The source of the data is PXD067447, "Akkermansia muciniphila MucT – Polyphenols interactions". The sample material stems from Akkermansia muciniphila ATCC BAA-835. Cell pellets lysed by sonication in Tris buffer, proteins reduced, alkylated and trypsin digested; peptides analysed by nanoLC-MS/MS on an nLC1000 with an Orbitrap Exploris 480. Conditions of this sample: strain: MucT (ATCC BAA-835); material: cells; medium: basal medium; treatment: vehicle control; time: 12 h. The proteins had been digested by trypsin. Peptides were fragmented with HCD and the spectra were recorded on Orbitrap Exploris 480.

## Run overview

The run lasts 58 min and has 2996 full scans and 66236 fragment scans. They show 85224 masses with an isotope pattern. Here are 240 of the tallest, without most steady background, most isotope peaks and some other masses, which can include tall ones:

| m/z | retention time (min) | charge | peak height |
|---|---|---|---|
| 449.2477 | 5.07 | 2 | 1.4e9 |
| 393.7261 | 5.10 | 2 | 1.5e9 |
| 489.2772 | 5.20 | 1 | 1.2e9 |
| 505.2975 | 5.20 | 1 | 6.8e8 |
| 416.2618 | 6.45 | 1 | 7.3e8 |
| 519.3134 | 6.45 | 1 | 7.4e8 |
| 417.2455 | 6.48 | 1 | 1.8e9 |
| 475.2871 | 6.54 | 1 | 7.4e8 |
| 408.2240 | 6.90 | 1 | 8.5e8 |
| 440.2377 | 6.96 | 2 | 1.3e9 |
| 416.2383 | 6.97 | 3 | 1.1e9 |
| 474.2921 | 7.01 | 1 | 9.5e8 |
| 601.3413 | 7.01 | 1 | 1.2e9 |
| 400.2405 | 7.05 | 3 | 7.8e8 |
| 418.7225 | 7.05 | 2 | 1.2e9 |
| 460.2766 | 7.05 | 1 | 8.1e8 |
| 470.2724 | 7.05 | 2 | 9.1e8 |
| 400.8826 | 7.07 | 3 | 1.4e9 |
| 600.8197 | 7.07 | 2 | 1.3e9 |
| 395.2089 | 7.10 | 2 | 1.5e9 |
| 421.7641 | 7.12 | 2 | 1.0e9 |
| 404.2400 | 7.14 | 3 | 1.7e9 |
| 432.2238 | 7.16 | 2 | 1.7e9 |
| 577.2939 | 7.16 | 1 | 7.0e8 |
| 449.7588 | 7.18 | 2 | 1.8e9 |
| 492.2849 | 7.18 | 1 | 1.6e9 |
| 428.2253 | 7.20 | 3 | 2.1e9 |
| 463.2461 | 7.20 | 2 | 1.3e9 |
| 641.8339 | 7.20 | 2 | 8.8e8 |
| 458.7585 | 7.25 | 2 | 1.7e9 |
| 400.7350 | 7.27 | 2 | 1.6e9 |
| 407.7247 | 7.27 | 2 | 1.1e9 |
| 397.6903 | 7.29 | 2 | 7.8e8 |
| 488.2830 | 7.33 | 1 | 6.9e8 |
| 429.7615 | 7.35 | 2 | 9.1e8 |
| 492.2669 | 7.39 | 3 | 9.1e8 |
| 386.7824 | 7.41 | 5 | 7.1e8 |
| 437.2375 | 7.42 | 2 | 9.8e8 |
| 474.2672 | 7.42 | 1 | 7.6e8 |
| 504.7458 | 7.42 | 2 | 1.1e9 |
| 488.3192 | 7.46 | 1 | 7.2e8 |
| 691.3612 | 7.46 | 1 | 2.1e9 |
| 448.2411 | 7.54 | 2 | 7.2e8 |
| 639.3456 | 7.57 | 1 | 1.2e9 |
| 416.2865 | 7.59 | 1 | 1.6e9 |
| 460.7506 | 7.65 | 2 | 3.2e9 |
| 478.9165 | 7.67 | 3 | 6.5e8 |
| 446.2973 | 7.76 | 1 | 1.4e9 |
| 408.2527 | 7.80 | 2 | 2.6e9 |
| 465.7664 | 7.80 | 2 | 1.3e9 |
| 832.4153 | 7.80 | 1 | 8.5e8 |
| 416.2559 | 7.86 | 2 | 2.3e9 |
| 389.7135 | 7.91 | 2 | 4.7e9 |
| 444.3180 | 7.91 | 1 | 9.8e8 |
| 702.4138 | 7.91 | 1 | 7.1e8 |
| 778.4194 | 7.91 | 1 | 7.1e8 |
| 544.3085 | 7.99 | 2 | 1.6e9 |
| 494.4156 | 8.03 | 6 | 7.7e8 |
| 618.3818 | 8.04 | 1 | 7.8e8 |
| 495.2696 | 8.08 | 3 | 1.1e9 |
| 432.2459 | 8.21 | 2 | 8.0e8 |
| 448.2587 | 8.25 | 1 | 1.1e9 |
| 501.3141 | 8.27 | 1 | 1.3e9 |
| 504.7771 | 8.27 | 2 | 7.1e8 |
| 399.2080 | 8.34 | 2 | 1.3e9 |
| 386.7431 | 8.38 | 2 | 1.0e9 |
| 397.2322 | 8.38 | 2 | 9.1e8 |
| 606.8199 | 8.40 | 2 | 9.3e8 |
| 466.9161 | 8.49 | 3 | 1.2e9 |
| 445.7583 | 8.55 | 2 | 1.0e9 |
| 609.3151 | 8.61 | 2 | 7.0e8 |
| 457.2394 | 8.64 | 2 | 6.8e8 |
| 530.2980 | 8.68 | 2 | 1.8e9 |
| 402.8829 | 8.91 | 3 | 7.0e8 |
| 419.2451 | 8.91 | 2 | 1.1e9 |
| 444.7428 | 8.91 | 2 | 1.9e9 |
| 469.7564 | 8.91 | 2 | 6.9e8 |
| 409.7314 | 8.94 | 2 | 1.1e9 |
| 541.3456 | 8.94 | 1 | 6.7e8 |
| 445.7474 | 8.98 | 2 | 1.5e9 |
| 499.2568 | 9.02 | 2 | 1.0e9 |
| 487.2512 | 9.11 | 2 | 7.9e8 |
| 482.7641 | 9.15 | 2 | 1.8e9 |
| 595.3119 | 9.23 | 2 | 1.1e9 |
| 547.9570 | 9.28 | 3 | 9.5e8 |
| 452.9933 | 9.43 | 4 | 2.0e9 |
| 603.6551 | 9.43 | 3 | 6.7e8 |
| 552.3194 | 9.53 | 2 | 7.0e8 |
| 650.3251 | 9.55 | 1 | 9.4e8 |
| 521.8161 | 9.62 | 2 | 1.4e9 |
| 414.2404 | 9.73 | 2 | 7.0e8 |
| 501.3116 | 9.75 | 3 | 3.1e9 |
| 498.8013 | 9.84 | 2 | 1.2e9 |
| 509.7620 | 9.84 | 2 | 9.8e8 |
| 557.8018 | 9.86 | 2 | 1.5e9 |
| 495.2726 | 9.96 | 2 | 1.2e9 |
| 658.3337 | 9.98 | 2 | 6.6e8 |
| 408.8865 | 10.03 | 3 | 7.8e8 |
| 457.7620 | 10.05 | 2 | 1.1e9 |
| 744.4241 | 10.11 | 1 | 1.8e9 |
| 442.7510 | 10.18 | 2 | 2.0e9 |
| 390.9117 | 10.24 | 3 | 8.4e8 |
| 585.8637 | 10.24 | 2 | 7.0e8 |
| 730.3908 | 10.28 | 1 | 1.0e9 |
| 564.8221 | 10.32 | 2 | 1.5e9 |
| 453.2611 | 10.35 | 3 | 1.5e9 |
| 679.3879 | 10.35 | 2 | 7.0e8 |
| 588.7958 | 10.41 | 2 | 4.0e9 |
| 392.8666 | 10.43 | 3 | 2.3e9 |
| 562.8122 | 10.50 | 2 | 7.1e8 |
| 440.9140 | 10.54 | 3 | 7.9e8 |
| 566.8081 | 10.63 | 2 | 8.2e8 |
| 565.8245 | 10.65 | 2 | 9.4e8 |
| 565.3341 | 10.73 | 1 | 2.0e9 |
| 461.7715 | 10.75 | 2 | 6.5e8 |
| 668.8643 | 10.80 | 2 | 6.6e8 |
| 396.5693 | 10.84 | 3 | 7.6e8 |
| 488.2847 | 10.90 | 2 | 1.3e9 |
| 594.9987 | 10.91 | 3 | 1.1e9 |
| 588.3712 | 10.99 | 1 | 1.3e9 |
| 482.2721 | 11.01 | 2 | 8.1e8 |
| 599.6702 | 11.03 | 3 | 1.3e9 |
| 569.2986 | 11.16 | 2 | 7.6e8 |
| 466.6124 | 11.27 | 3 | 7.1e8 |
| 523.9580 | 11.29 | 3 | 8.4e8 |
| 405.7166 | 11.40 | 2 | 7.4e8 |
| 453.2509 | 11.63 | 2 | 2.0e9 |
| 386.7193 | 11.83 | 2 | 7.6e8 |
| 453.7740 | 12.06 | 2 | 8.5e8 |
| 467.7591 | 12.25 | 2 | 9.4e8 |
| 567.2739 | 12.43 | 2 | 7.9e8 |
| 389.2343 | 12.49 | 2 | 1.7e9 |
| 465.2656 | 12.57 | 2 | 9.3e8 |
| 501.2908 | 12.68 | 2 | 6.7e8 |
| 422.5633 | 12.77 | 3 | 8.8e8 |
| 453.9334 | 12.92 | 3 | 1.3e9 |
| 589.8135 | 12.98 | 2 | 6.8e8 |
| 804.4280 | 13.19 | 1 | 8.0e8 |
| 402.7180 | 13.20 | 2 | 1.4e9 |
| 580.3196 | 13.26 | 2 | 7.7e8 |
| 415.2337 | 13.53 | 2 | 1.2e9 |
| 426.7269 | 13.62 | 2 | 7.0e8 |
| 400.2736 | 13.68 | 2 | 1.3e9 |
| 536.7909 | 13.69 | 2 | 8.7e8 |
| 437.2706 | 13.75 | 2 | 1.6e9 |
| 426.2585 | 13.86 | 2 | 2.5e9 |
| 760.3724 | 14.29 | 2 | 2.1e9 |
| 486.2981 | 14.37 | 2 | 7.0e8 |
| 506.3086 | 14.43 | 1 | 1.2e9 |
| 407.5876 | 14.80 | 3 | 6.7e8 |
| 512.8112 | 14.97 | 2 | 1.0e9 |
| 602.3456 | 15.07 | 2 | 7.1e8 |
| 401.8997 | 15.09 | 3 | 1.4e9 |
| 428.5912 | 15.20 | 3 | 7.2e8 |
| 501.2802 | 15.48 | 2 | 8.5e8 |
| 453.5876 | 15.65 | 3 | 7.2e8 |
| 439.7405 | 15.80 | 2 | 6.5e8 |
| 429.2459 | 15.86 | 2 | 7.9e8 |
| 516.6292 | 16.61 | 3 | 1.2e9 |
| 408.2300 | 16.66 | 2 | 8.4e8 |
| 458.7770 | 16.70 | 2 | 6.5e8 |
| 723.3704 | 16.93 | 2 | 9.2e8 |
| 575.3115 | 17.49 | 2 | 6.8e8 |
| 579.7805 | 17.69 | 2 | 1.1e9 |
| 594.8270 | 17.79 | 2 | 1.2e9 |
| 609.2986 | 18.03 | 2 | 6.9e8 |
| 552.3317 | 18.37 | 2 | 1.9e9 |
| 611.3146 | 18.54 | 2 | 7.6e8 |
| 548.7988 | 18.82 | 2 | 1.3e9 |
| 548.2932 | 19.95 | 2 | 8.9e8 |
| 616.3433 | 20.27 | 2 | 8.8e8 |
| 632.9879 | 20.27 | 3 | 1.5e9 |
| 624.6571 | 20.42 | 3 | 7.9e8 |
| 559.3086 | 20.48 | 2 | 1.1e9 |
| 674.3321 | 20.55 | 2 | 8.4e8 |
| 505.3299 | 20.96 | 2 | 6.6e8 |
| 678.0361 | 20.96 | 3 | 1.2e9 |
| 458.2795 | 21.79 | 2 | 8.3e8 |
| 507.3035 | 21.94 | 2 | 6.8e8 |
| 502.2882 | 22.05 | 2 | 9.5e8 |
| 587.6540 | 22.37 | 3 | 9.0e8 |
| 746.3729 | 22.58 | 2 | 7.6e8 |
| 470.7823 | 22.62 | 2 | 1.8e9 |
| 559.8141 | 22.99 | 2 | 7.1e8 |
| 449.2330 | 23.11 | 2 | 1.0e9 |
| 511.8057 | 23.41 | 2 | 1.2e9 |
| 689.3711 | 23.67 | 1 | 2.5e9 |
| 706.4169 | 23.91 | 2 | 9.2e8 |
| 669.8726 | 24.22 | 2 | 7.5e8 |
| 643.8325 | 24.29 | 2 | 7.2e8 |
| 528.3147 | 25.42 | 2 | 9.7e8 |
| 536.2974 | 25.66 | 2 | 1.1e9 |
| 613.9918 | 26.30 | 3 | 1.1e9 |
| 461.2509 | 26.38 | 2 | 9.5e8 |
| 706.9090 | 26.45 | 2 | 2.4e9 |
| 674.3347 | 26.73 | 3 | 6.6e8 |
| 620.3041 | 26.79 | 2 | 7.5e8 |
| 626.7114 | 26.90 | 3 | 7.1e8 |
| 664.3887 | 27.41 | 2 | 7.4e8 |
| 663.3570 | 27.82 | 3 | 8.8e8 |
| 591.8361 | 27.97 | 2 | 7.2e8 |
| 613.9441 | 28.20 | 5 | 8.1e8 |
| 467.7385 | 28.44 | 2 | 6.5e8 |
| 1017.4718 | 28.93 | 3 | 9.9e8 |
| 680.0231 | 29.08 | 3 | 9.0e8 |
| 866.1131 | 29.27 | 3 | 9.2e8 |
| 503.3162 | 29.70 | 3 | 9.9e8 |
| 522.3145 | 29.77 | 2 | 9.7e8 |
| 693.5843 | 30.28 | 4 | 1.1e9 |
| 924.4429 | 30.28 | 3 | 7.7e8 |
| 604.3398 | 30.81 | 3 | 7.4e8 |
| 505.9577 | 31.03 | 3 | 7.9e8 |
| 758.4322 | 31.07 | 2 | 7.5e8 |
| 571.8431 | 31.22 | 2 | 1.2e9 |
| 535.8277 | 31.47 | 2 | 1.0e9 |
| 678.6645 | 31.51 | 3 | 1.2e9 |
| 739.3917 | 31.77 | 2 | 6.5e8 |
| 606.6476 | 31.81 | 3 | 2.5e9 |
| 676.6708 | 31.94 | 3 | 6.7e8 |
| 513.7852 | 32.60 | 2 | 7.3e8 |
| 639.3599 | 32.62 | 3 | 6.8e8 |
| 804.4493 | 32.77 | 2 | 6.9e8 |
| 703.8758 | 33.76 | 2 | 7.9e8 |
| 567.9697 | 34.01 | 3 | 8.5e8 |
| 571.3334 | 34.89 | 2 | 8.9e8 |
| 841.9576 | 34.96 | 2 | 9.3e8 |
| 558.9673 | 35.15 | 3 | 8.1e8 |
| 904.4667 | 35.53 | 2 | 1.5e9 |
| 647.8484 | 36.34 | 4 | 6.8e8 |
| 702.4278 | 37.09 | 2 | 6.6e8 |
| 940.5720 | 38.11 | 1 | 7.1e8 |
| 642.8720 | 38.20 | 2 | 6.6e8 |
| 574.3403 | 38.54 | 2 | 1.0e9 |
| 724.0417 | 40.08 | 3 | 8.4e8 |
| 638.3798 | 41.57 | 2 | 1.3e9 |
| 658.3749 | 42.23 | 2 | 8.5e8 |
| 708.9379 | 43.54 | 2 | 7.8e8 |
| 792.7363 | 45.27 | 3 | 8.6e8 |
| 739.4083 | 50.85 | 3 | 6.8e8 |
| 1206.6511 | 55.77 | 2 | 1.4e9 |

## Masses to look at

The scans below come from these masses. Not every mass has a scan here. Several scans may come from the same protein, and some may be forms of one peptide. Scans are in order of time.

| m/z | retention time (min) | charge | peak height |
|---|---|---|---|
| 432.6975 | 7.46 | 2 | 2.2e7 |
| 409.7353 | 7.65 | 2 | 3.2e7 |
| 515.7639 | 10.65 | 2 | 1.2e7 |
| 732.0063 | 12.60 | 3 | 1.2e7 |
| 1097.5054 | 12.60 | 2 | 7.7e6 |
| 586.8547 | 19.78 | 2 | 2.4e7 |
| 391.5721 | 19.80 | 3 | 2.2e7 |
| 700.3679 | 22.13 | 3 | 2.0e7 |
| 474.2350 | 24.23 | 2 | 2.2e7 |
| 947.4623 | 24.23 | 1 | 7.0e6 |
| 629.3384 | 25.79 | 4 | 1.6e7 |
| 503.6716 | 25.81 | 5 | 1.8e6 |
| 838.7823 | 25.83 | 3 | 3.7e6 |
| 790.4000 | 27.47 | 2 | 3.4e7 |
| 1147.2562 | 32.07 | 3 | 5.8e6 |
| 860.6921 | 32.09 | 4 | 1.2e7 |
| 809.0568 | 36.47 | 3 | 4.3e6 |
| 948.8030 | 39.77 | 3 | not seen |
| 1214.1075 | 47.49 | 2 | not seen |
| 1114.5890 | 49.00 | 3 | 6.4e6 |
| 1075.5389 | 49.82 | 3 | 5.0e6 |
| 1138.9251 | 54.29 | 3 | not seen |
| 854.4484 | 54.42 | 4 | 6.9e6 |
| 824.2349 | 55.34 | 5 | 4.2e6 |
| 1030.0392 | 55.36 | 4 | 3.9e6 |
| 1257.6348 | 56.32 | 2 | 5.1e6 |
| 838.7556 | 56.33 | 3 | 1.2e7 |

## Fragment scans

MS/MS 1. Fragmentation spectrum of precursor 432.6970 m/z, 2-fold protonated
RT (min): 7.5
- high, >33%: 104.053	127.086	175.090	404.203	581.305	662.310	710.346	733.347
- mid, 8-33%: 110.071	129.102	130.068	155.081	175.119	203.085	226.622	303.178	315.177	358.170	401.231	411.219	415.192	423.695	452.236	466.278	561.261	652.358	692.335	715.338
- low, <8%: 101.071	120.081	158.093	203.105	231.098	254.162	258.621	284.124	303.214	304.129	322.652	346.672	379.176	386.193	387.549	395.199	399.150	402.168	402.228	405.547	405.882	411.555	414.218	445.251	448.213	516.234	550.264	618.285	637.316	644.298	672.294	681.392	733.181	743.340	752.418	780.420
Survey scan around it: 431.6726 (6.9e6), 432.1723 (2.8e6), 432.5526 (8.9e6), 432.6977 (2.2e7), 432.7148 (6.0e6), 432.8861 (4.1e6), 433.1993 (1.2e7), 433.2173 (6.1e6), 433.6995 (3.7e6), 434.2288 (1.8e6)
Likeliest peptide: MATEEGAR, 99%
Labelled peaks: [(662.310, "y6"), (733.347, "y7"), (104.053, "M immonium"), (175.090, "a2"), (561.261, "y5"), (715.338, "y7-H2O"), (175.119, "y1"), (203.085, "b2"), (303.178, "y3"), (415.192, "y4-NH3"), (423.695, "prec-H2O++"), (358.170, "y7-H2O++"), (231.098, "int. TE"), (203.105, "int. TE-CO"), (644.298, "y6-H2O"), (304.129, "b3"), (158.093, "y1-NH3"), (322.652, "y6-H2O++")]
Likely also present: GPEDYKR, 2+, precursor 432.71. Ions: b2 155.081, b3 284.124, y2 303.214, b4 399.150, y3 466.278, y4 581.305, y5 710.346

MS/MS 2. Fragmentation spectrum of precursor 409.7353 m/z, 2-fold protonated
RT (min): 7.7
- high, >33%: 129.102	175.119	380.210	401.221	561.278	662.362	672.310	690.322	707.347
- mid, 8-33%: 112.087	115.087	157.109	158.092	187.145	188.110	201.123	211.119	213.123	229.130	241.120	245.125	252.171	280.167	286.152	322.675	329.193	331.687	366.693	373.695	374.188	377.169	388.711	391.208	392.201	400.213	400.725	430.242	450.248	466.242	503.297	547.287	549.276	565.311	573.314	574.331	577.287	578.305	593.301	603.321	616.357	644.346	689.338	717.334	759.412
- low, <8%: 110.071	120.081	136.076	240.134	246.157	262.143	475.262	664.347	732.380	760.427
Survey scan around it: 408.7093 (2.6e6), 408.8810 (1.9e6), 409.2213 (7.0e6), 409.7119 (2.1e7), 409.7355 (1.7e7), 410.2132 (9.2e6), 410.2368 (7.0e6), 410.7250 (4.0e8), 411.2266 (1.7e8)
Likeliest peptide: RPVGYAR, 98%
Labelled peaks: [(401.221, "prec-NH3++"), (175.119, "y1"), (662.362, "y6"), (644.346, "b6"), (112.087, "R-NH3 immonium"), (158.092, "y1-NH3"), (157.109, "y1-H2O"), (400.725, "prec-H2O++"), (573.314, "b5"), (616.357, "a6"), (322.675, "b6++"), (331.687, "y6++"), (466.242, "y4"), (565.311, "y5"), (229.130, "y2-NH3"), (136.076, "Y immonium"), (246.157, "y2")]
Likely also present: ARYTGPR, 2+, precursor 410.72. Ions: y3 329.193, b3 391.208, y4 430.242, b5 549.276, y5 593.301

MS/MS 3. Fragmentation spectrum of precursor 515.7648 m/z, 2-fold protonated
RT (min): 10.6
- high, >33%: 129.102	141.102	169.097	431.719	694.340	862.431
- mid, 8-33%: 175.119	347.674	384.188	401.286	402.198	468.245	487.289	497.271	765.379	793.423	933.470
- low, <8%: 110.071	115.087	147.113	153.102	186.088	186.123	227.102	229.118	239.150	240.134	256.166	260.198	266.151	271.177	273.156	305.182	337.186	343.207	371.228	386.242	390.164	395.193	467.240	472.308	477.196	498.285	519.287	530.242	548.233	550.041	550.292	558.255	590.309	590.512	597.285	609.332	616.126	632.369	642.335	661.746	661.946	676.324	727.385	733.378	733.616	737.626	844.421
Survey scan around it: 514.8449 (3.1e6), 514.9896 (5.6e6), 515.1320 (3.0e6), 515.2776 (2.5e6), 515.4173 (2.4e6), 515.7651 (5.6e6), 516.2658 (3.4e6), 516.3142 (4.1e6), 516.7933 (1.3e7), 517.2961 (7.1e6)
Likeliest peptide: PAPAPEYSAK, 99%
Labelled peaks: [(694.340, "y6"), (141.102, "a2"), (862.431, "y8"), (129.102, "y1-H2O"), (169.097, "b2"), (431.719, "y8++"), (765.379, "y7"), (347.674, "y6++"), (933.470, "y9"), (468.245, "y4"), (390.164, "int. PEY"), (147.113, "y1"), (305.182, "y3"), (548.233, "int. PEYSA"), (227.102, "int. PE"), (676.324, "y6-H2O"), (240.134, "int. APA"), (395.193, "int. PAPE"), (477.196, "int. PEYS"), (337.186, "b4"), (266.151, "b3"), (558.255, "int. PAPEY"), (844.421, "y8-H2O"), (467.240, "y9++"), (597.285, "y5")]

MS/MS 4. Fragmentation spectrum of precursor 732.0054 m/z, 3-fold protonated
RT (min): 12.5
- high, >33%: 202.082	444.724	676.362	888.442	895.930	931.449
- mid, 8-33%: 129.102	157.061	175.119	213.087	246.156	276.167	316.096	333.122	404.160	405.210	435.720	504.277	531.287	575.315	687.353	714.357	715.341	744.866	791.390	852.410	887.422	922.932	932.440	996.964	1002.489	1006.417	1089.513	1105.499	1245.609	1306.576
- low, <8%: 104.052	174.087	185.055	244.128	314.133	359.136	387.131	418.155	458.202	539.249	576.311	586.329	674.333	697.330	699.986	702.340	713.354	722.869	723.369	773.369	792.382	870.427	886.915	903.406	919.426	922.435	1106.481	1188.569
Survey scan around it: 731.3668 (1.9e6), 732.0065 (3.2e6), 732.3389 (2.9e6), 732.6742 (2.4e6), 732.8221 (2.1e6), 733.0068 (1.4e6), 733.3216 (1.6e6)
Likeliest peptide: SNMASSQDKGVSNPDTAVETR, 99%
Labelled peaks: [(888.442, "y8"), (202.082, "b2"), (444.724, "y8++"), (895.930, "y17++"), (931.449, "y18++"), (676.362, "y6"), (333.122, "b3"), (1089.513, "y10"), (791.390, "y7"), (575.315, "y5"), (996.964, "y19++"), (1245.609, "y12"), (504.277, "y4"), (276.167, "y2"), (435.720, "y8-H2O++"), (405.210, "y3"), (1002.489, "y9"), (175.119, "y1"), (852.410, "y16++"), (1105.499, "b11"), (887.422, "y17-NH3++"), (922.932, "y18-NH3++"), (316.096, "b3-NH3"), (687.353, "y13++"), (213.087, "int. PD"), (744.866, "y14++"), (1306.576, "b13"), (404.160, "b4"), (1006.417, "b10"), (185.055, "b2-NH3"), (104.052, "M immonium"), (922.435, "y18-H2O++"), (174.087, "a2"), (886.915, "y17-H2O++"), (870.427, "y8-H2O"), (418.155, "int. SSQD"), (387.131, "b4-NH3"), (314.133, "int. PDT"), (244.128, "y4-NH3++")]

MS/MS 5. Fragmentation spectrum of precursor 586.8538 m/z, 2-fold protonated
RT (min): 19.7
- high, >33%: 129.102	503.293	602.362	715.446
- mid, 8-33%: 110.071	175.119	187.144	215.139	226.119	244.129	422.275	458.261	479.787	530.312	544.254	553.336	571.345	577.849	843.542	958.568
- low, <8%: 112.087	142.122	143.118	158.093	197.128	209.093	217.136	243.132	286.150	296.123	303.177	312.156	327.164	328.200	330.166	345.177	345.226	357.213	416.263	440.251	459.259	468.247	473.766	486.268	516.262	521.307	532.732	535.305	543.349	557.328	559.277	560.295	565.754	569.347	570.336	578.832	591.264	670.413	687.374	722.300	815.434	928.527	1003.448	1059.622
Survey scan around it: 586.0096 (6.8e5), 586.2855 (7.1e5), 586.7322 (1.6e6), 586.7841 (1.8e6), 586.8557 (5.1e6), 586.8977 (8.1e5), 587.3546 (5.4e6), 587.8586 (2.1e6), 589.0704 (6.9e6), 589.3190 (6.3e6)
Likeliest peptide: LTDKIVSLGAR, 99%
Labelled peaks: [(602.362, "y6"), (715.446, "y7"), (503.293, "y5"), (958.568, "y9"), (244.129, "int. DK"), (571.345, "b5"), (530.312, "y10++"), (458.261, "b4"), (577.849, "prec-H2O++"), (843.542, "y8"), (422.275, "y8++"), (187.144, "a2"), (175.119, "y1"), (479.787, "y9++"), (215.139, "b2"), (553.336, "b5-H2O"), (670.413, "b6"), (303.177, "y3"), (345.177, "int. TDK"), (440.251, "b4-H2O"), (1059.622, "y10"), (312.156, "b3-H2O"), (416.263, "y4"), (330.166, "b3"), (357.213, "int. DKI"), (521.307, "y10-H2O++"), (197.128, "b2-H2O"), (327.164, "int. TDK-H2O"), (543.349, "a5"), (286.150, "y3-NH3"), (158.093, "y1-NH3"), (486.268, "y5-NH3"), (112.087, "R-NH3 immonium")]

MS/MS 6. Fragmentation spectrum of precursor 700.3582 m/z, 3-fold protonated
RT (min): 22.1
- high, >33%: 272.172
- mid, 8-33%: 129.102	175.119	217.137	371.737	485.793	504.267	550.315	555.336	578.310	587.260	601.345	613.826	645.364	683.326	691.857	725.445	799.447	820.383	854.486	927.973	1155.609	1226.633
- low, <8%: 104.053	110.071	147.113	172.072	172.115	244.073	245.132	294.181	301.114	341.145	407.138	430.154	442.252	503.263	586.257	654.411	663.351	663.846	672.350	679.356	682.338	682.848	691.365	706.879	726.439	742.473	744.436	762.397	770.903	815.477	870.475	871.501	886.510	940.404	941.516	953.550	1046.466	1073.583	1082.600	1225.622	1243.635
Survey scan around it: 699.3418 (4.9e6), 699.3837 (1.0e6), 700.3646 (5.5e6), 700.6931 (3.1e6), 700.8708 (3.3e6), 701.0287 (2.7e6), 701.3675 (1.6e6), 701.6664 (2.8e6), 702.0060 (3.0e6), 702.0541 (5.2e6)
Likeliest peptide: MLGGAEQSVAPGDAAVAVRDGK, 99%
Labelled peaks: [(217.137, "a2"), (1155.609, "y12"), (578.310, "y12++"), (1226.633, "y13"), (613.826, "y13++"), (927.973, "y20++"), (129.102, "y1-H2O"), (645.364, "y6"), (744.436, "y7"), (245.132, "b2"), (706.879, "y15++"), (815.477, "y8"), (104.053, "M immonium"), (886.510, "y9"), (341.145, "int. APGD"), (762.397, "y16-NH3++"), (770.903, "y16++"), (147.113, "y1"), (663.351, "y14++")]

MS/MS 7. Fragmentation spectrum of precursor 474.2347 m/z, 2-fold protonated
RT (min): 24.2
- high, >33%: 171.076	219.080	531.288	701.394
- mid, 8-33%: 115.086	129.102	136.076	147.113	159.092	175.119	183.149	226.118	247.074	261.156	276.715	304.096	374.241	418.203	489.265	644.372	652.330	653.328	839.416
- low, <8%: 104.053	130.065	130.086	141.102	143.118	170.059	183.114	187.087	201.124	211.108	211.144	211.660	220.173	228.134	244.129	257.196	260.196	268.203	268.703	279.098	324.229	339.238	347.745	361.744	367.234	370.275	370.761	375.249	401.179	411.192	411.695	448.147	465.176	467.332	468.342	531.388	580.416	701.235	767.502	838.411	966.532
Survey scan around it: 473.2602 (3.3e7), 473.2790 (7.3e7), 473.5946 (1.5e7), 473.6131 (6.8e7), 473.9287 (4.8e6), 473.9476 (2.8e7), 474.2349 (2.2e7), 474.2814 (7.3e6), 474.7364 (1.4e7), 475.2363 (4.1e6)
Likeliest peptide: DMGLLNER, 99%
Labelled peaks: [(701.394, "y6"), (219.080, "a2"), (531.288, "y4"), (304.096, "b3"), (247.074, "b2"), (418.203, "y3"), (644.372, "y5"), (175.119, "y1"), (104.053, "M immonium"), (401.179, "y3-NH3")]
Likely also present: KKPILWYDINK, 3+, precursor 473.28. Ions: y1 147.113, b2 257.196, y2 261.156, y3 374.241, b4 467.332, y4 489.265, b5 580.416, y5 652.330, y6 838.411

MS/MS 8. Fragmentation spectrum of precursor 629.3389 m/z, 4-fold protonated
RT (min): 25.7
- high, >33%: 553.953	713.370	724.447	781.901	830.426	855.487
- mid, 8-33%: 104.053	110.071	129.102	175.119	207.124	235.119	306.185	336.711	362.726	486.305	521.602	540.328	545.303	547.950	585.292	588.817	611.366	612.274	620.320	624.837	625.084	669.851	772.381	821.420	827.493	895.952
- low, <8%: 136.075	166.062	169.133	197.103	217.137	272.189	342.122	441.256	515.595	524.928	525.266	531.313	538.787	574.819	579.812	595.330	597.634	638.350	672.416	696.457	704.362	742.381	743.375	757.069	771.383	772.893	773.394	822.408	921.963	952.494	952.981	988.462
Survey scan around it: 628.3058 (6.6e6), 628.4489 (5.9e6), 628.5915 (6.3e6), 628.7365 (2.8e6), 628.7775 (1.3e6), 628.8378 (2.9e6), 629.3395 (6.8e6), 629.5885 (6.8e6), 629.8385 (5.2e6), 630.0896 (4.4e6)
Likeliest peptide: GRVQVALMPHSVYTTSDEVLRR, 99%
Labelled peaks: [(830.426, "y14++"), (713.370, "y12++"), (855.487, "b8"), (724.447, "b7"), (553.953, "y14+++"), (781.901, "y13++"), (521.602, "y13+++"), (104.053, "M immonium"), (611.366, "b6"), (625.084, "prec-NH3++++"), (620.320, "y10++"), (669.851, "y11++"), (827.493, "a8"), (624.837, "prec-H2O++++"), (336.711, "y5++"), (175.119, "y1"), (235.119, "int. PH"), (306.185, "b6++"), (545.303, "b10++"), (362.726, "b7++"), (895.952, "y15++"), (207.124, "int. PH-CO"), (821.420, "y14-H2O++"), (588.817, "b11++"), (110.071, "H immonium"), (540.328, "b5"), (952.494, "y16++"), (773.394, "y13-NH3++"), (704.362, "y12-H2O++"), (538.787, "y9++"), (672.416, "y5"), (597.634, "y15+++"), (136.075, "Y immonium"), (579.812, "b11-H2O++"), (921.963, "b17++"), (772.893, "y13-H2O++"), (272.189, "y4++"), (441.256, "b4"), (197.103, "b2-NH3"), (638.350, "b12++")]

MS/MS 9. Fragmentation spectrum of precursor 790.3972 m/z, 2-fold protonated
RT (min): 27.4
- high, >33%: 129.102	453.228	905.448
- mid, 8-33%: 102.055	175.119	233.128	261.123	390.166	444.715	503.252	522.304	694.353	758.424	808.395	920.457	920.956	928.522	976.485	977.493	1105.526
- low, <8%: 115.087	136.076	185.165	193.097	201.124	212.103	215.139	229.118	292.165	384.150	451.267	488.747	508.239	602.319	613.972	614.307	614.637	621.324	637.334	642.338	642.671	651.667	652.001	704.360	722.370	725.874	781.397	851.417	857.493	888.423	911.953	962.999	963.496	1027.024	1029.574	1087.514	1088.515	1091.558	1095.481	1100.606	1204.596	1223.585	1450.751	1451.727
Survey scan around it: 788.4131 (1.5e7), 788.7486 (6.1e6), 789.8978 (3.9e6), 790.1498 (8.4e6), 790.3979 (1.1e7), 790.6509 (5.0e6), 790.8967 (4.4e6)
Likeliest peptide: GYSGDATAVPAMQALK, 90%
Labelled peaks: [(129.102, "y1-H2O"), (758.424, "y7"), (928.522, "y9"), (136.076, "Y immonium"), (1029.574, "y10"), (857.493, "y8"), (193.097, "a2"), (781.397, "prec-H2O++"), (1100.606, "y11")]
Likely also present: KYSELTEEDKKVPYEIVEAPNGDAYIR, 4+, precursor 789.90. Ions: y1 175.119, b2 292.165, y3 451.267, b4 508.239, y4 522.304, b5 621.324, y6 694.353, b6 722.370, y7 808.395, b7 851.417, y8 905.448, y9 976.485, b9 1095.481, y10 1105.526, y11 1204.596, b10 1223.585

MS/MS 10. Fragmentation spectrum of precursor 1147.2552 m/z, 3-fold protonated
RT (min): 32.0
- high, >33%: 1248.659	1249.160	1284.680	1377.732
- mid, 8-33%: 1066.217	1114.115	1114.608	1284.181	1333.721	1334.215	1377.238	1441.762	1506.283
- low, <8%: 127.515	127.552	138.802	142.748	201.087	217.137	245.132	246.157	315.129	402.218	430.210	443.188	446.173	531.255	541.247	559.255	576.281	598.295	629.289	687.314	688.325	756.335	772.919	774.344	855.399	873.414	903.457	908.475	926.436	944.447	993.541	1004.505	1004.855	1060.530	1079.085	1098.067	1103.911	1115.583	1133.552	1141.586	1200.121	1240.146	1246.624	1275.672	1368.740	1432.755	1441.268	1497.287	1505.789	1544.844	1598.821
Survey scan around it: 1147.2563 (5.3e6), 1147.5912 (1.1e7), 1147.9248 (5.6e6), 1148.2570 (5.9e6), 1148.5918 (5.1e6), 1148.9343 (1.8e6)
Compared with scan 6, this peptide measures about 1340.69 Da heavier. Shared peaks include scan 6's b2. Moved by the same mass, divided by the ion's charge: that scan's y12++ to 1248.659 (y25++ here), y13++ to 1284.181 (y26++ here), y14++ to 1333.721 (y27++ here), y15++ to 1377.238 (y28++ here), y16++ to 1441.268 (y29++ here).
Likeliest peptide: MLGGAEQSVAPGDAAVAVRDGKILETGSAAELEAR, 99%
Labelled peaks: [(1249.160, "y25++ isotope"), (1284.680, "y26++ isotope"), (1248.659, "y25++"), (1377.732, "y28++ isotope"), (1284.181, "y26++"), (1334.215, "y27++ isotope"), (1114.608, "y22++ isotope"), (1441.762, "y29++ isotope"), (1377.238, "y28++"), (1114.115, "y22++"), (1333.721, "y27++"), (1141.586, "prec-NH3+++"), (944.447, "b10"), (687.314, "b7"), (559.255, "b6"), (855.399, "b9-H2O"), (873.414, "b9"), (217.137, "a2"), (1004.505, "y10"), (1432.755, "y29-NH3++"), (1441.268, "y29++"), (246.157, "y2"), (993.541, "y19++"), (926.436, "b10-H2O"), (430.210, "b5"), (1275.672, "y26-NH3++"), (774.344, "b8"), (1133.552, "y11"), (402.218, "a5"), (772.919, "y15++"), (756.335, "b8-H2O"), (1240.146, "y25-NH3++"), (315.129, "int. GGAE"), (1246.624, "y12"), (903.457, "y9"), (1200.121, "y24++"), (908.475, "y17++"), (245.132, "b2"), (541.247, "b6-H2O"), (1497.287, "y30-NH3++"), (1505.789, "y30++"), (1544.844, "y15")]

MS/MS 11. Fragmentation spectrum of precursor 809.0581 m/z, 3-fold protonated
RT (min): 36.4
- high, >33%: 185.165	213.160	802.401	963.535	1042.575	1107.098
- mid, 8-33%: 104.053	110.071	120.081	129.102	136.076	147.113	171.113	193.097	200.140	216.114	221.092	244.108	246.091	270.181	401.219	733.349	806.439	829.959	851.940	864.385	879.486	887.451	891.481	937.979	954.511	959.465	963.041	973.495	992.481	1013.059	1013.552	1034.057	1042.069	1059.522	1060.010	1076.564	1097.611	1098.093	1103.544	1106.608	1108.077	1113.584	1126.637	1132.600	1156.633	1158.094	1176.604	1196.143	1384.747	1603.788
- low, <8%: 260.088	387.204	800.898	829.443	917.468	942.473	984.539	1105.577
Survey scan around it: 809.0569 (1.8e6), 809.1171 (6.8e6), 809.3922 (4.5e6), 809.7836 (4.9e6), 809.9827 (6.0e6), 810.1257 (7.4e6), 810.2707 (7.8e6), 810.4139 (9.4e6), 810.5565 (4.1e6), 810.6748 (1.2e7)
Likeliest peptide: GYSGDATAVPAMQALKMATEEGAR, 99%
Labelled peaks: [(802.401, "y15++"), (193.097, "a2"), (887.451, "y17++"), (104.053, "M immonium"), (851.940, "y16++"), (937.979, "y18++"), (136.076, "Y immonium"), (1603.788, "y15"), (221.092, "b2"), (973.495, "y19++"), (864.385, "y8"), (992.481, "y9"), (1059.522, "y21++"), (733.349, "y7"), (1176.604, "y11"), (260.088, "int. SGD"), (1105.577, "y10")]
Likely also present: IGVMVGSGIGGLGTLESQHATLLSK, 3+, precursor 809.11. Ions: y1 147.113, b2 171.113, b3 270.181, b4 401.219, y10 1113.584, y13 1384.747

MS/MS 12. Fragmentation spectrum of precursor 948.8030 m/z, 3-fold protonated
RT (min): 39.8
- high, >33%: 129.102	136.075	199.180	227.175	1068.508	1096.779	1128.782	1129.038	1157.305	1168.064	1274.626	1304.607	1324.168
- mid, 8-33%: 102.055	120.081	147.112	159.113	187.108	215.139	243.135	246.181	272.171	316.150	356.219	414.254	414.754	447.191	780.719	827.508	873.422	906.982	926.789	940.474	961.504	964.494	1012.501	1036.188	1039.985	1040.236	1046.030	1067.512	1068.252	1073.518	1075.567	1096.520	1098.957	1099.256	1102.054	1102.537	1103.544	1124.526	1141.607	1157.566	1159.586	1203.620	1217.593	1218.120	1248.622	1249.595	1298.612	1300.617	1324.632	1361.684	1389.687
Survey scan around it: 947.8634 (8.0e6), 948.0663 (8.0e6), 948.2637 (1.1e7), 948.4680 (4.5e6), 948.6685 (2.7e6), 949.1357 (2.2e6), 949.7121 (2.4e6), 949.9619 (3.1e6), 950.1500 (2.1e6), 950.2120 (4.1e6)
Likeliest peptide: ILYDHGIYTDGLYADTAAEMRDLVK as its M+1 isotope, 85%
Labelled peaks: [(199.180, "a2"), (129.102, "y1-H2O"), (227.175, "b2"), (136.075, "Y immonium"), (1248.622, "y11"), (147.112, "y1"), (961.504, "y8"), (246.181, "y2"), (102.055, "E immonium")]

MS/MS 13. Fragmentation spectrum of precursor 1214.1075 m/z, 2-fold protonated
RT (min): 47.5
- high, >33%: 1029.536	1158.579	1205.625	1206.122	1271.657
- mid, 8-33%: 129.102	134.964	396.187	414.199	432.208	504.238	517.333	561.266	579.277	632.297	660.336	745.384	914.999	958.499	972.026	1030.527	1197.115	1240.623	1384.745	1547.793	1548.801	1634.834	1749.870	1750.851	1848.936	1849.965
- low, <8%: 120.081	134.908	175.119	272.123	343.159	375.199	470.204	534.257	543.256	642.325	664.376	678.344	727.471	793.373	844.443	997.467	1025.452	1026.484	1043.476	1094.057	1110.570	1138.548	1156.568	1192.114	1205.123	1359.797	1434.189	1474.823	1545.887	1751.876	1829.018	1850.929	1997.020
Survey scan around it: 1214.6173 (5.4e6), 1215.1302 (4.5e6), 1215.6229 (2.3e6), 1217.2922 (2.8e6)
Likeliest peptide: TGTTAFVDSYLLEANVLQEAER, 99%
Labelled peaks: [(1158.579, "y10"), (1029.536, "y9"), (1271.657, "y11"), (1384.745, "y12"), (745.384, "y6"), (1749.870, "y15"), (958.499, "y8"), (561.266, "b6-H2O"), (414.199, "b5-H2O"), (1634.834, "y14"), (632.297, "y5"), (1548.801, "y13 isotope"), (1547.793, "y13"), (660.336, "b7-H2O"), (1848.936, "y16"), (504.238, "y4"), (579.277, "b6"), (432.208, "b5"), (175.119, "y1"), (678.344, "b7"), (1205.123, "prec-H2O++"), (375.199, "y3"), (844.443, "y7"), (120.081, "F immonium"), (343.159, "b4-H2O"), (1138.548, "b11-H2O"), (793.373, "b8"), (1025.452, "b10-H2O"), (1043.476, "b10"), (1156.568, "b11")]
Likely also present: QLEDNPWADIESRFPIGTVIK, 2+, precursor 1214.63. Ions: y5 517.333, y7 727.471, y12 1359.797, y13 1474.823

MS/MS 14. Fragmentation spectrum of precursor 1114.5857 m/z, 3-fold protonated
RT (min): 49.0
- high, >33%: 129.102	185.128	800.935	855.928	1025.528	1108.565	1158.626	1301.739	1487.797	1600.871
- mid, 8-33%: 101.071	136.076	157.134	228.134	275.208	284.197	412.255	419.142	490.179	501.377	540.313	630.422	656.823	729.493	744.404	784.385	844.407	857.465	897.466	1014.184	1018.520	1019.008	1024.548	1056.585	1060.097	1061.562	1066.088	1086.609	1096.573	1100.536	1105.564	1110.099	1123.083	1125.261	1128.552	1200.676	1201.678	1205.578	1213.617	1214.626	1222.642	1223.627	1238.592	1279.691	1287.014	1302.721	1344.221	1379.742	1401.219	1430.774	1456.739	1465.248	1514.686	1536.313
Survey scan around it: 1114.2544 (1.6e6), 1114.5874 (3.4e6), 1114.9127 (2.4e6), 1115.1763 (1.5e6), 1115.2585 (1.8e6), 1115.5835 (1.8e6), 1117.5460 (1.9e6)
Likeliest peptide: LAVQQDELQADTSDLILGETNEEVVELLKK as its M+1 isotope, 99%
Labelled peaks: [(1487.797, "y13"), (1600.871, "y14"), (185.128, "b2"), (1108.565, "prec-NH3+++"), (800.935, "y14++"), (1025.528, "b9"), (129.102, "y1-H2O"), (1158.626, "y21++"), (1301.739, "y11"), (1222.642, "y22++"), (228.134, "int. VQ"), (630.422, "y5"), (784.385, "b7"), (1096.573, "b10"), (744.404, "y13++"), (897.466, "b8"), (1514.686, "b14"), (1401.219, "y25++"), (729.493, "y6"), (412.255, "b4"), (284.197, "b3"), (1465.248, "y26++"), (1456.739, "y26-NH3++"), (275.208, "y2"), (1201.678, "y10 isotope"), (1430.774, "y12"), (157.134, "a2"), (101.071, "Q immonium"), (501.377, "y4"), (419.142, "int. DTSD"), (540.313, "b5"), (1123.083, "y20++"), (1056.585, "y19-H2O++"), (1200.676, "y10")]

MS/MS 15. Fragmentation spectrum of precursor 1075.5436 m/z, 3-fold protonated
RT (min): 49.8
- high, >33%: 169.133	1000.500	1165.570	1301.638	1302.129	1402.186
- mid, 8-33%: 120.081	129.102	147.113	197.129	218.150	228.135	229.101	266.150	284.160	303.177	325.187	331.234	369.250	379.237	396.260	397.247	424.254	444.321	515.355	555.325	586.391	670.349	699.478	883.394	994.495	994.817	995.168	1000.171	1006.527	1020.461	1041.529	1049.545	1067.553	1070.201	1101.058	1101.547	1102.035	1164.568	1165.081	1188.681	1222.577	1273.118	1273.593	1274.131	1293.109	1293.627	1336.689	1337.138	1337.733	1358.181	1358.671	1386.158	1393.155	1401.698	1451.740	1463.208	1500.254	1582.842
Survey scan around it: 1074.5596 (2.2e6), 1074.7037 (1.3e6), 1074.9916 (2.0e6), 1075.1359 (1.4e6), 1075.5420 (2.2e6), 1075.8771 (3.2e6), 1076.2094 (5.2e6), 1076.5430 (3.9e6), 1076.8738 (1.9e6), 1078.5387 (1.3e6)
Likeliest peptide: AGVPVSLGTDGACSNNSLDMFETMKLAAILAK, 90%
Labelled peaks: [(129.102, "y1-H2O"), (331.234, "y3"), (325.187, "b4"), (218.150, "y2"), (424.254, "b5"), (444.321, "y4"), (228.135, "b3"), (586.391, "y6"), (120.081, "F immonium"), (699.478, "y7"), (147.113, "y1"), (515.355, "y5"), (1164.568, "y22++"), (396.260, "a5")]

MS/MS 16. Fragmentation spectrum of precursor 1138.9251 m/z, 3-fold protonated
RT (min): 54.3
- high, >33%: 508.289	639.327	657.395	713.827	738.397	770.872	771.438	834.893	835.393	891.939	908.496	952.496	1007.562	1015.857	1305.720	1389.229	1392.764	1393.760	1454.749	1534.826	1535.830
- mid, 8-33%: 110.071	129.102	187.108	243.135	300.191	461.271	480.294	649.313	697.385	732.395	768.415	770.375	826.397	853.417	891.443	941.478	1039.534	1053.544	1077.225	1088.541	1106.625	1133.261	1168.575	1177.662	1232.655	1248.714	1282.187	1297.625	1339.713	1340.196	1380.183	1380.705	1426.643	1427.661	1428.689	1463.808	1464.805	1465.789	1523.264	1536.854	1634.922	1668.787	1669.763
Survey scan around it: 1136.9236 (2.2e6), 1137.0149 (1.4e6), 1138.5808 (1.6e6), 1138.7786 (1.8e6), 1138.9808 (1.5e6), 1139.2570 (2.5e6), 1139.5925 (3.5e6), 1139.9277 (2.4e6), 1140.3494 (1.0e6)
Likeliest peptide: SVLAHMVDVTDEELELVAASGAAVVHNPVSNLK, 99%
Labelled peaks: [(835.393, "b15++ isotope"), (834.893, "b15++"), (713.827, "b13++"), (908.496, "y8"), (1305.720, "y13"), (1535.830, "y16 isotope"), (1393.760, "y14 isotope"), (657.395, "y6"), (891.939, "b16++ isotope"), (1007.562, "y9"), (952.496, "b9"), (738.397, "b7"), (771.438, "y7"), (1534.826, "y16"), (639.327, "b6"), (1392.764, "y14"), (508.289, "b5"), (770.872, "b14++ isotope"), (770.375, "b14++"), (1464.805, "y15 isotope"), (1177.662, "y11"), (1463.808, "y15"), (1106.625, "y10"), (891.443, "b16++"), (129.102, "y1-H2O"), (1426.643, "b13"), (1380.183, "y27-NH3++"), (461.271, "y4"), (853.417, "b8"), (1133.261, "prec-NH3+++"), (110.071, "H immonium"), (480.294, "a5"), (300.191, "b3"), (649.313, "b12++"), (1297.625, "b12"), (1053.544, "b10"), (732.395, "y15++"), (243.135, "int. EL"), (1248.714, "y12"), (1668.787, "b15"), (1168.575, "b11"), (187.108, "b2")]

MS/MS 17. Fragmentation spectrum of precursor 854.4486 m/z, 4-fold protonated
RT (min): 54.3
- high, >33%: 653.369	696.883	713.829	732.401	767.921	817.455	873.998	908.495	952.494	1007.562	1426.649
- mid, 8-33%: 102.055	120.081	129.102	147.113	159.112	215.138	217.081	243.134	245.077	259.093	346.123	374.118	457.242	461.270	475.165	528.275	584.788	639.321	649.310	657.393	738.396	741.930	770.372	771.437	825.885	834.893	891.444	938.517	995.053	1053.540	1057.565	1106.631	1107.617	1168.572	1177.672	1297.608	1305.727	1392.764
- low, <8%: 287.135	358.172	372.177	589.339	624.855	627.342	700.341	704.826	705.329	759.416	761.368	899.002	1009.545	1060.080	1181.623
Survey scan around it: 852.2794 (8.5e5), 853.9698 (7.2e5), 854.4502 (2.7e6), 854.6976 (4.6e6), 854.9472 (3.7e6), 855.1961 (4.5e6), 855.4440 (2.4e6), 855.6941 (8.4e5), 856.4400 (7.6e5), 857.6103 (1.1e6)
Likeliest peptide: AVLAHM[Oxidation]VDVTDEELELVAASGAAVVHNPVSNLK, 85%
Labelled peaks: [(767.921, "y16++"), (817.455, "y17++"), (732.401, "y15++"), (696.883, "y14++"), (952.494, "b9"), (908.495, "y8"), (713.829, "b13++"), (873.998, "y18++"), (653.369, "y13++"), (1007.562, "y9"), (1426.649, "b13"), (938.517, "y19++"), (834.893, "b15++"), (657.393, "y6"), (771.437, "y7"), (770.372, "b14++"), (649.310, "b12++"), (243.134, "int. EL"), (738.396, "b7"), (1297.608, "b12"), (1053.540, "b10"), (1168.572, "b11"), (129.102, "y1-H2O"), (1106.631, "y10"), (475.165, "int. TDEE"), (102.055, "E immonium"), (1177.672, "y11"), (995.053, "y20++"), (461.270, "y4"), (374.118, "int. DEE"), (245.077, "int. DE"), (346.123, "int. TDE"), (891.444, "b16++"), (1392.764, "y14"), (825.885, "b15-H2O++"), (584.788, "b11++"), (259.093, "int. EE"), (1305.727, "y13"), (217.081, "int. TD"), (147.113, "y1"), (215.138, "int. EL-CO"), (287.135, "int. AASG"), (1181.623, "y23++"), (589.339, "y11++"), (372.177, "int. EEL"), (705.329, "b13-H2O++ isotope"), (704.826, "b13-H2O++"), (624.855, "y12++"), (761.368, "b14-H2O++")]

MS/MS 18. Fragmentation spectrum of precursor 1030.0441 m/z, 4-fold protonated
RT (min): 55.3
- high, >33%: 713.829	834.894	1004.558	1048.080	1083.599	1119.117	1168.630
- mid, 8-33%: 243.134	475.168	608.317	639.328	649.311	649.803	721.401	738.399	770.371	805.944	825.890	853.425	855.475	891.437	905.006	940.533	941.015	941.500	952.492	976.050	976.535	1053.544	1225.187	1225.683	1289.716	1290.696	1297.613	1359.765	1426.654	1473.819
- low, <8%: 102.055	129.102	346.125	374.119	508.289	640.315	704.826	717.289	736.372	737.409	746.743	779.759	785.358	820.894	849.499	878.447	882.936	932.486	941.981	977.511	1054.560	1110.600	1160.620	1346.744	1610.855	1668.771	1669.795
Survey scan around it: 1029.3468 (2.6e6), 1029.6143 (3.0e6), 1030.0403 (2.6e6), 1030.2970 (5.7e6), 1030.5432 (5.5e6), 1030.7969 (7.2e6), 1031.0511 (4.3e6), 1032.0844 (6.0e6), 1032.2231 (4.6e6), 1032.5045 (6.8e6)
Against scan 16, the neutral mass is about 702.39 Da heavier. Recurring here: scan 16's b12, b12++, b13, b13++, b14++, b15, b15++ and b16++. Shifted by that mass, divided by the ion's charge: that scan's y6 to 1359.765 (y13 here), y7 to 1473.819 (y14 here), y8 to 1610.855 (y15 here), y15++ to 1083.599 (y22++ here).
Likeliest peptide: SVLAHMVDVTDEELELVAASGAAVVHNPVSNLKLASGFAR, 95%
Labelled peaks: [(1119.117, "y23++"), (1083.599, "y22++"), (834.894, "b15++"), (1048.080, "y21++"), (1004.558, "y20++"), (1168.630, "y24++"), (713.829, "b13++"), (952.492, "b9"), (1225.683, "y25++ isotope"), (770.371, "b14++"), (891.437, "b16++"), (1359.765, "y13"), (1426.654, "b13"), (738.399, "b7"), (940.533, "y18++"), (805.944, "y15++"), (649.311, "b12++"), (1225.187, "y25++"), (1289.716, "y26++"), (855.475, "y16++"), (905.006, "y17++"), (243.134, "int. EL"), (976.050, "y19++"), (1053.544, "b10"), (825.890, "b15-H2O++"), (853.425, "b8"), (1297.613, "b12"), (721.401, "y7"), (475.168, "int. TDEE"), (1473.819, "y14"), (639.328, "b6"), (608.317, "y6"), (1110.600, "y23-NH3++"), (1668.771, "b15"), (737.409, "y14++"), (508.289, "b5"), (102.055, "E immonium"), (374.119, "int. DEE"), (1610.855, "y15"), (704.826, "b13-H2O++"), (849.499, "y8"), (346.125, "int. TDE")]

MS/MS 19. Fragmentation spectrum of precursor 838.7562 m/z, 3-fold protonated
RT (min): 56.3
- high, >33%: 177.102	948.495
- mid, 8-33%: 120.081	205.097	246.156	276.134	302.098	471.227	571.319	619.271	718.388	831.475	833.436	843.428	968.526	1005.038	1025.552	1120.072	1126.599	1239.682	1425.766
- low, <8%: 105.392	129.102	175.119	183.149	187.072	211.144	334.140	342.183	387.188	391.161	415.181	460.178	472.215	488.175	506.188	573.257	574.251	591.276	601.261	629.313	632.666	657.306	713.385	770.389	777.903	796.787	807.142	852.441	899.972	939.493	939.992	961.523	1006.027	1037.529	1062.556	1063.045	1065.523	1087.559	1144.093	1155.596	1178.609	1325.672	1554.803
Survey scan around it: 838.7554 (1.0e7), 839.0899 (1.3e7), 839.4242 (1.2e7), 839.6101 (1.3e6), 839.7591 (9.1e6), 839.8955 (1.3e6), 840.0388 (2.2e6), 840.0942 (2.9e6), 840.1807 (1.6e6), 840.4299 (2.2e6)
Likeliest peptide: GFADDLPLMEWLTGHIFPVEAR, 99%
Labelled peaks: [(948.495, "y16++"), (177.102, "a2"), (205.097, "b2"), (571.319, "y5"), (1126.599, "y10"), (718.388, "y6"), (120.081, "F immonium"), (1025.552, "y9"), (302.098, "int. ADD"), (1239.682, "y11"), (843.428, "y14++"), (246.156, "y2"), (831.475, "y7"), (471.227, "int. PLME"), (968.526, "y8"), (1005.038, "y17++"), (276.134, "b3"), (1120.072, "y19++"), (1425.766, "y12"), (619.271, "b6"), (211.144, "int. LP"), (488.175, "b5-H2O"), (591.276, "a6"), (657.306, "int. PLMEW"), (1554.803, "y13"), (506.188, "b5"), (777.903, "y13++"), (1062.556, "y18++"), (899.972, "y15++"), (391.161, "b4"), (183.149, "int. LP-CO"), (713.385, "y12++"), (770.389, "int. PLMEWL"), (342.183, "int. PLM"), (601.261, "b6-H2O"), (939.992, "y16-H2O++ isotope"), (334.140, "int. FAD"), (939.493, "y16-H2O++"), (175.119, "y1"), (187.072, "int. AD"), (415.181, "int. ADDL")]

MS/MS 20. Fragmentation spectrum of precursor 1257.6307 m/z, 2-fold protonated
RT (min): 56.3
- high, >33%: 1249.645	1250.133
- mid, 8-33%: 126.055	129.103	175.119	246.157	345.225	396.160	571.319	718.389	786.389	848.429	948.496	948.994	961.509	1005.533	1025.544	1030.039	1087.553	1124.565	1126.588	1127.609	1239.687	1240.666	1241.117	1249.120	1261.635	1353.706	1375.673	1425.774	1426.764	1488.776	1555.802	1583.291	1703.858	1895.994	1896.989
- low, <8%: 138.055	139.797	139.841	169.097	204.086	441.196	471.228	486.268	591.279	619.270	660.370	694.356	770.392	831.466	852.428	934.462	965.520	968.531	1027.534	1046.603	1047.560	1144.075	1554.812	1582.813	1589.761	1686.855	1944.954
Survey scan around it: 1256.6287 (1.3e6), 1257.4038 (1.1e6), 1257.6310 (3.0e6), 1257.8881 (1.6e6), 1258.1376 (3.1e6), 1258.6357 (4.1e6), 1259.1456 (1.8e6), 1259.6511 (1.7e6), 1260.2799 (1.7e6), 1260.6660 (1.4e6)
The same neutral mass as scan 19, in a different charge state and at about the same time. Recurring here: scan 19's y7, y8, y9, y10, y11, y12, y13 and y16++.
Likeliest peptide: GFADDLPLMEWLTGHIFPVEAR, 98%
Labelled peaks: [(948.994, "y16++ isotope"), (571.319, "y5"), (718.389, "y6"), (948.496, "y16++"), (1126.588, "y10"), (1025.544, "y9"), (1239.687, "y11"), (1896.989, "y16 isotope"), (1555.802, "y13 isotope"), (175.119, "y1"), (1895.994, "y16"), (1425.774, "y12"), (246.157, "y2"), (1249.120, "prec-NH3++"), (619.270, "b6"), (1554.812, "y13"), (591.279, "a6"), (831.466, "y7"), (471.228, "int. PLME"), (770.392, "int. PLMEWL"), (968.531, "y8"), (441.196, "int. DDLP")]

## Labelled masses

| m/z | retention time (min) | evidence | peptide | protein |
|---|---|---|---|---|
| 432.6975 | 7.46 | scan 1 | MATEEGAR | Amidohydrolase (B2UM62) |
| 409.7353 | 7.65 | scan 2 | RPVGYAR | Amidohydrolase (B2UM62) |
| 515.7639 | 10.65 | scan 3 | PAPAPEYSAK | Secreted protein (B2UNT1) |
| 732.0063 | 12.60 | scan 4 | SNMASSQDKGVSNPDTAVETR | Secreted protein (B2UNT1) |
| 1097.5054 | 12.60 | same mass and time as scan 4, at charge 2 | SNMASSQDKGVSNPDTAVETR | Secreted protein (B2UNT1) |
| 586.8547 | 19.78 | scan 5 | LTDKIVSLGAR | Amidohydrolase (B2UM62) |
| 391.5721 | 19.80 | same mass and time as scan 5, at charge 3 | LTDKIVSLGAR | Amidohydrolase (B2UM62) |
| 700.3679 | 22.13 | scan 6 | MLGGAEQSVAPGDAAVAVRDGK | Amidohydrolase (B2UM62) |
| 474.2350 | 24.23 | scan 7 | DMGLLNER | Amidohydrolase (B2UM62) |
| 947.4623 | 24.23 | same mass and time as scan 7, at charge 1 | DMGLLNER | Amidohydrolase (B2UM62) |
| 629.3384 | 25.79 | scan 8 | GRVQVALMPHSVYTTSDEVLRR | Amidohydrolase (B2UM62) |
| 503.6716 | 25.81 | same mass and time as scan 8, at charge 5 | GRVQVALMPHSVYTTSDEVLRR | Amidohydrolase (B2UM62) |
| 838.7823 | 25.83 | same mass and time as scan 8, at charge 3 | GRVQVALMPHSVYTTSDEVLRR | Amidohydrolase (B2UM62) |
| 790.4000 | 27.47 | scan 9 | GYSGDATAVPAMQALK | Amidohydrolase (B2UM62) |
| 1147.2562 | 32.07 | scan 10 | MLGGAEQSVAPGDAAVAVRDGKILETGSAAELEAR | Amidohydrolase (B2UM62) |
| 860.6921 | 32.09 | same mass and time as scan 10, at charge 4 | MLGGAEQSVAPGDAAVAVRDGKILETGSAAELEAR | Amidohydrolase (B2UM62) |
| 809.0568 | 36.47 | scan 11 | GYSGDATAVPAMQALKMATEEGAR | Amidohydrolase (B2UM62) |
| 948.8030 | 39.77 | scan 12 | ILYDHGIYTDGLYADTAAEMRDLVK as its M+1 isotope | Amidohydrolase (B2UM62) |
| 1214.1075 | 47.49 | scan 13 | TGTTAFVDSYLLEANVLQEAER | Amidohydrolase (B2UM62) |
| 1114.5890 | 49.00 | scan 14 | LAVQQDELQADTSDLILGETNEEVVELLKK as its M+1 isotope | Secreted protein (B2UNT1) |
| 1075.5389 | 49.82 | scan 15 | AGVPVSLGTDGACSNNSLDMFETMKLAAILAK | Amidohydrolase (B2UM62) |
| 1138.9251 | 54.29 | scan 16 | SVLAHMVDVTDEELELVAASGAAVVHNPVSNLK | Amidohydrolase (B2UM62) |
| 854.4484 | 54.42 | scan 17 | AVLAHM[Oxidation]VDVTDEELELVAASGAAVVHNPVSNLK | - |
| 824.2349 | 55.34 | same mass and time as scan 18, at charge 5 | SVLAHMVDVTDEELELVAASGAAVVHNPVSNLKLASGFAR | Amidohydrolase (B2UM62) |
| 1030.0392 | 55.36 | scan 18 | SVLAHMVDVTDEELELVAASGAAVVHNPVSNLKLASGFAR | Amidohydrolase (B2UM62) |
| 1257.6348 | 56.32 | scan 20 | GFADDLPLMEWLTGHIFPVEAR | Amidohydrolase (B2UM62) |
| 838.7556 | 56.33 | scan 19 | GFADDLPLMEWLTGHIFPVEAR | Amidohydrolase (B2UM62) |

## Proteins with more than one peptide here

- Scans 1, 2, 5, 6, 7, 8, 9, 10, 11, 12, 13, 15, 16, 18, 19 and 20: 15 peptides of Amidohydrolase (Amuc_1688, B2UM62). These scans cover residues 15-49, 81-113, 122-143, 183-204, 238-292, 299-354 and 410-434 of its 440 residues.
- Scans 3, 4 and 14: 3 peptides of Secreted protein (Amuc_1986, B2UNT1). These scans cover residues 21-30, 38-67 and 167-187 of its 217 residues.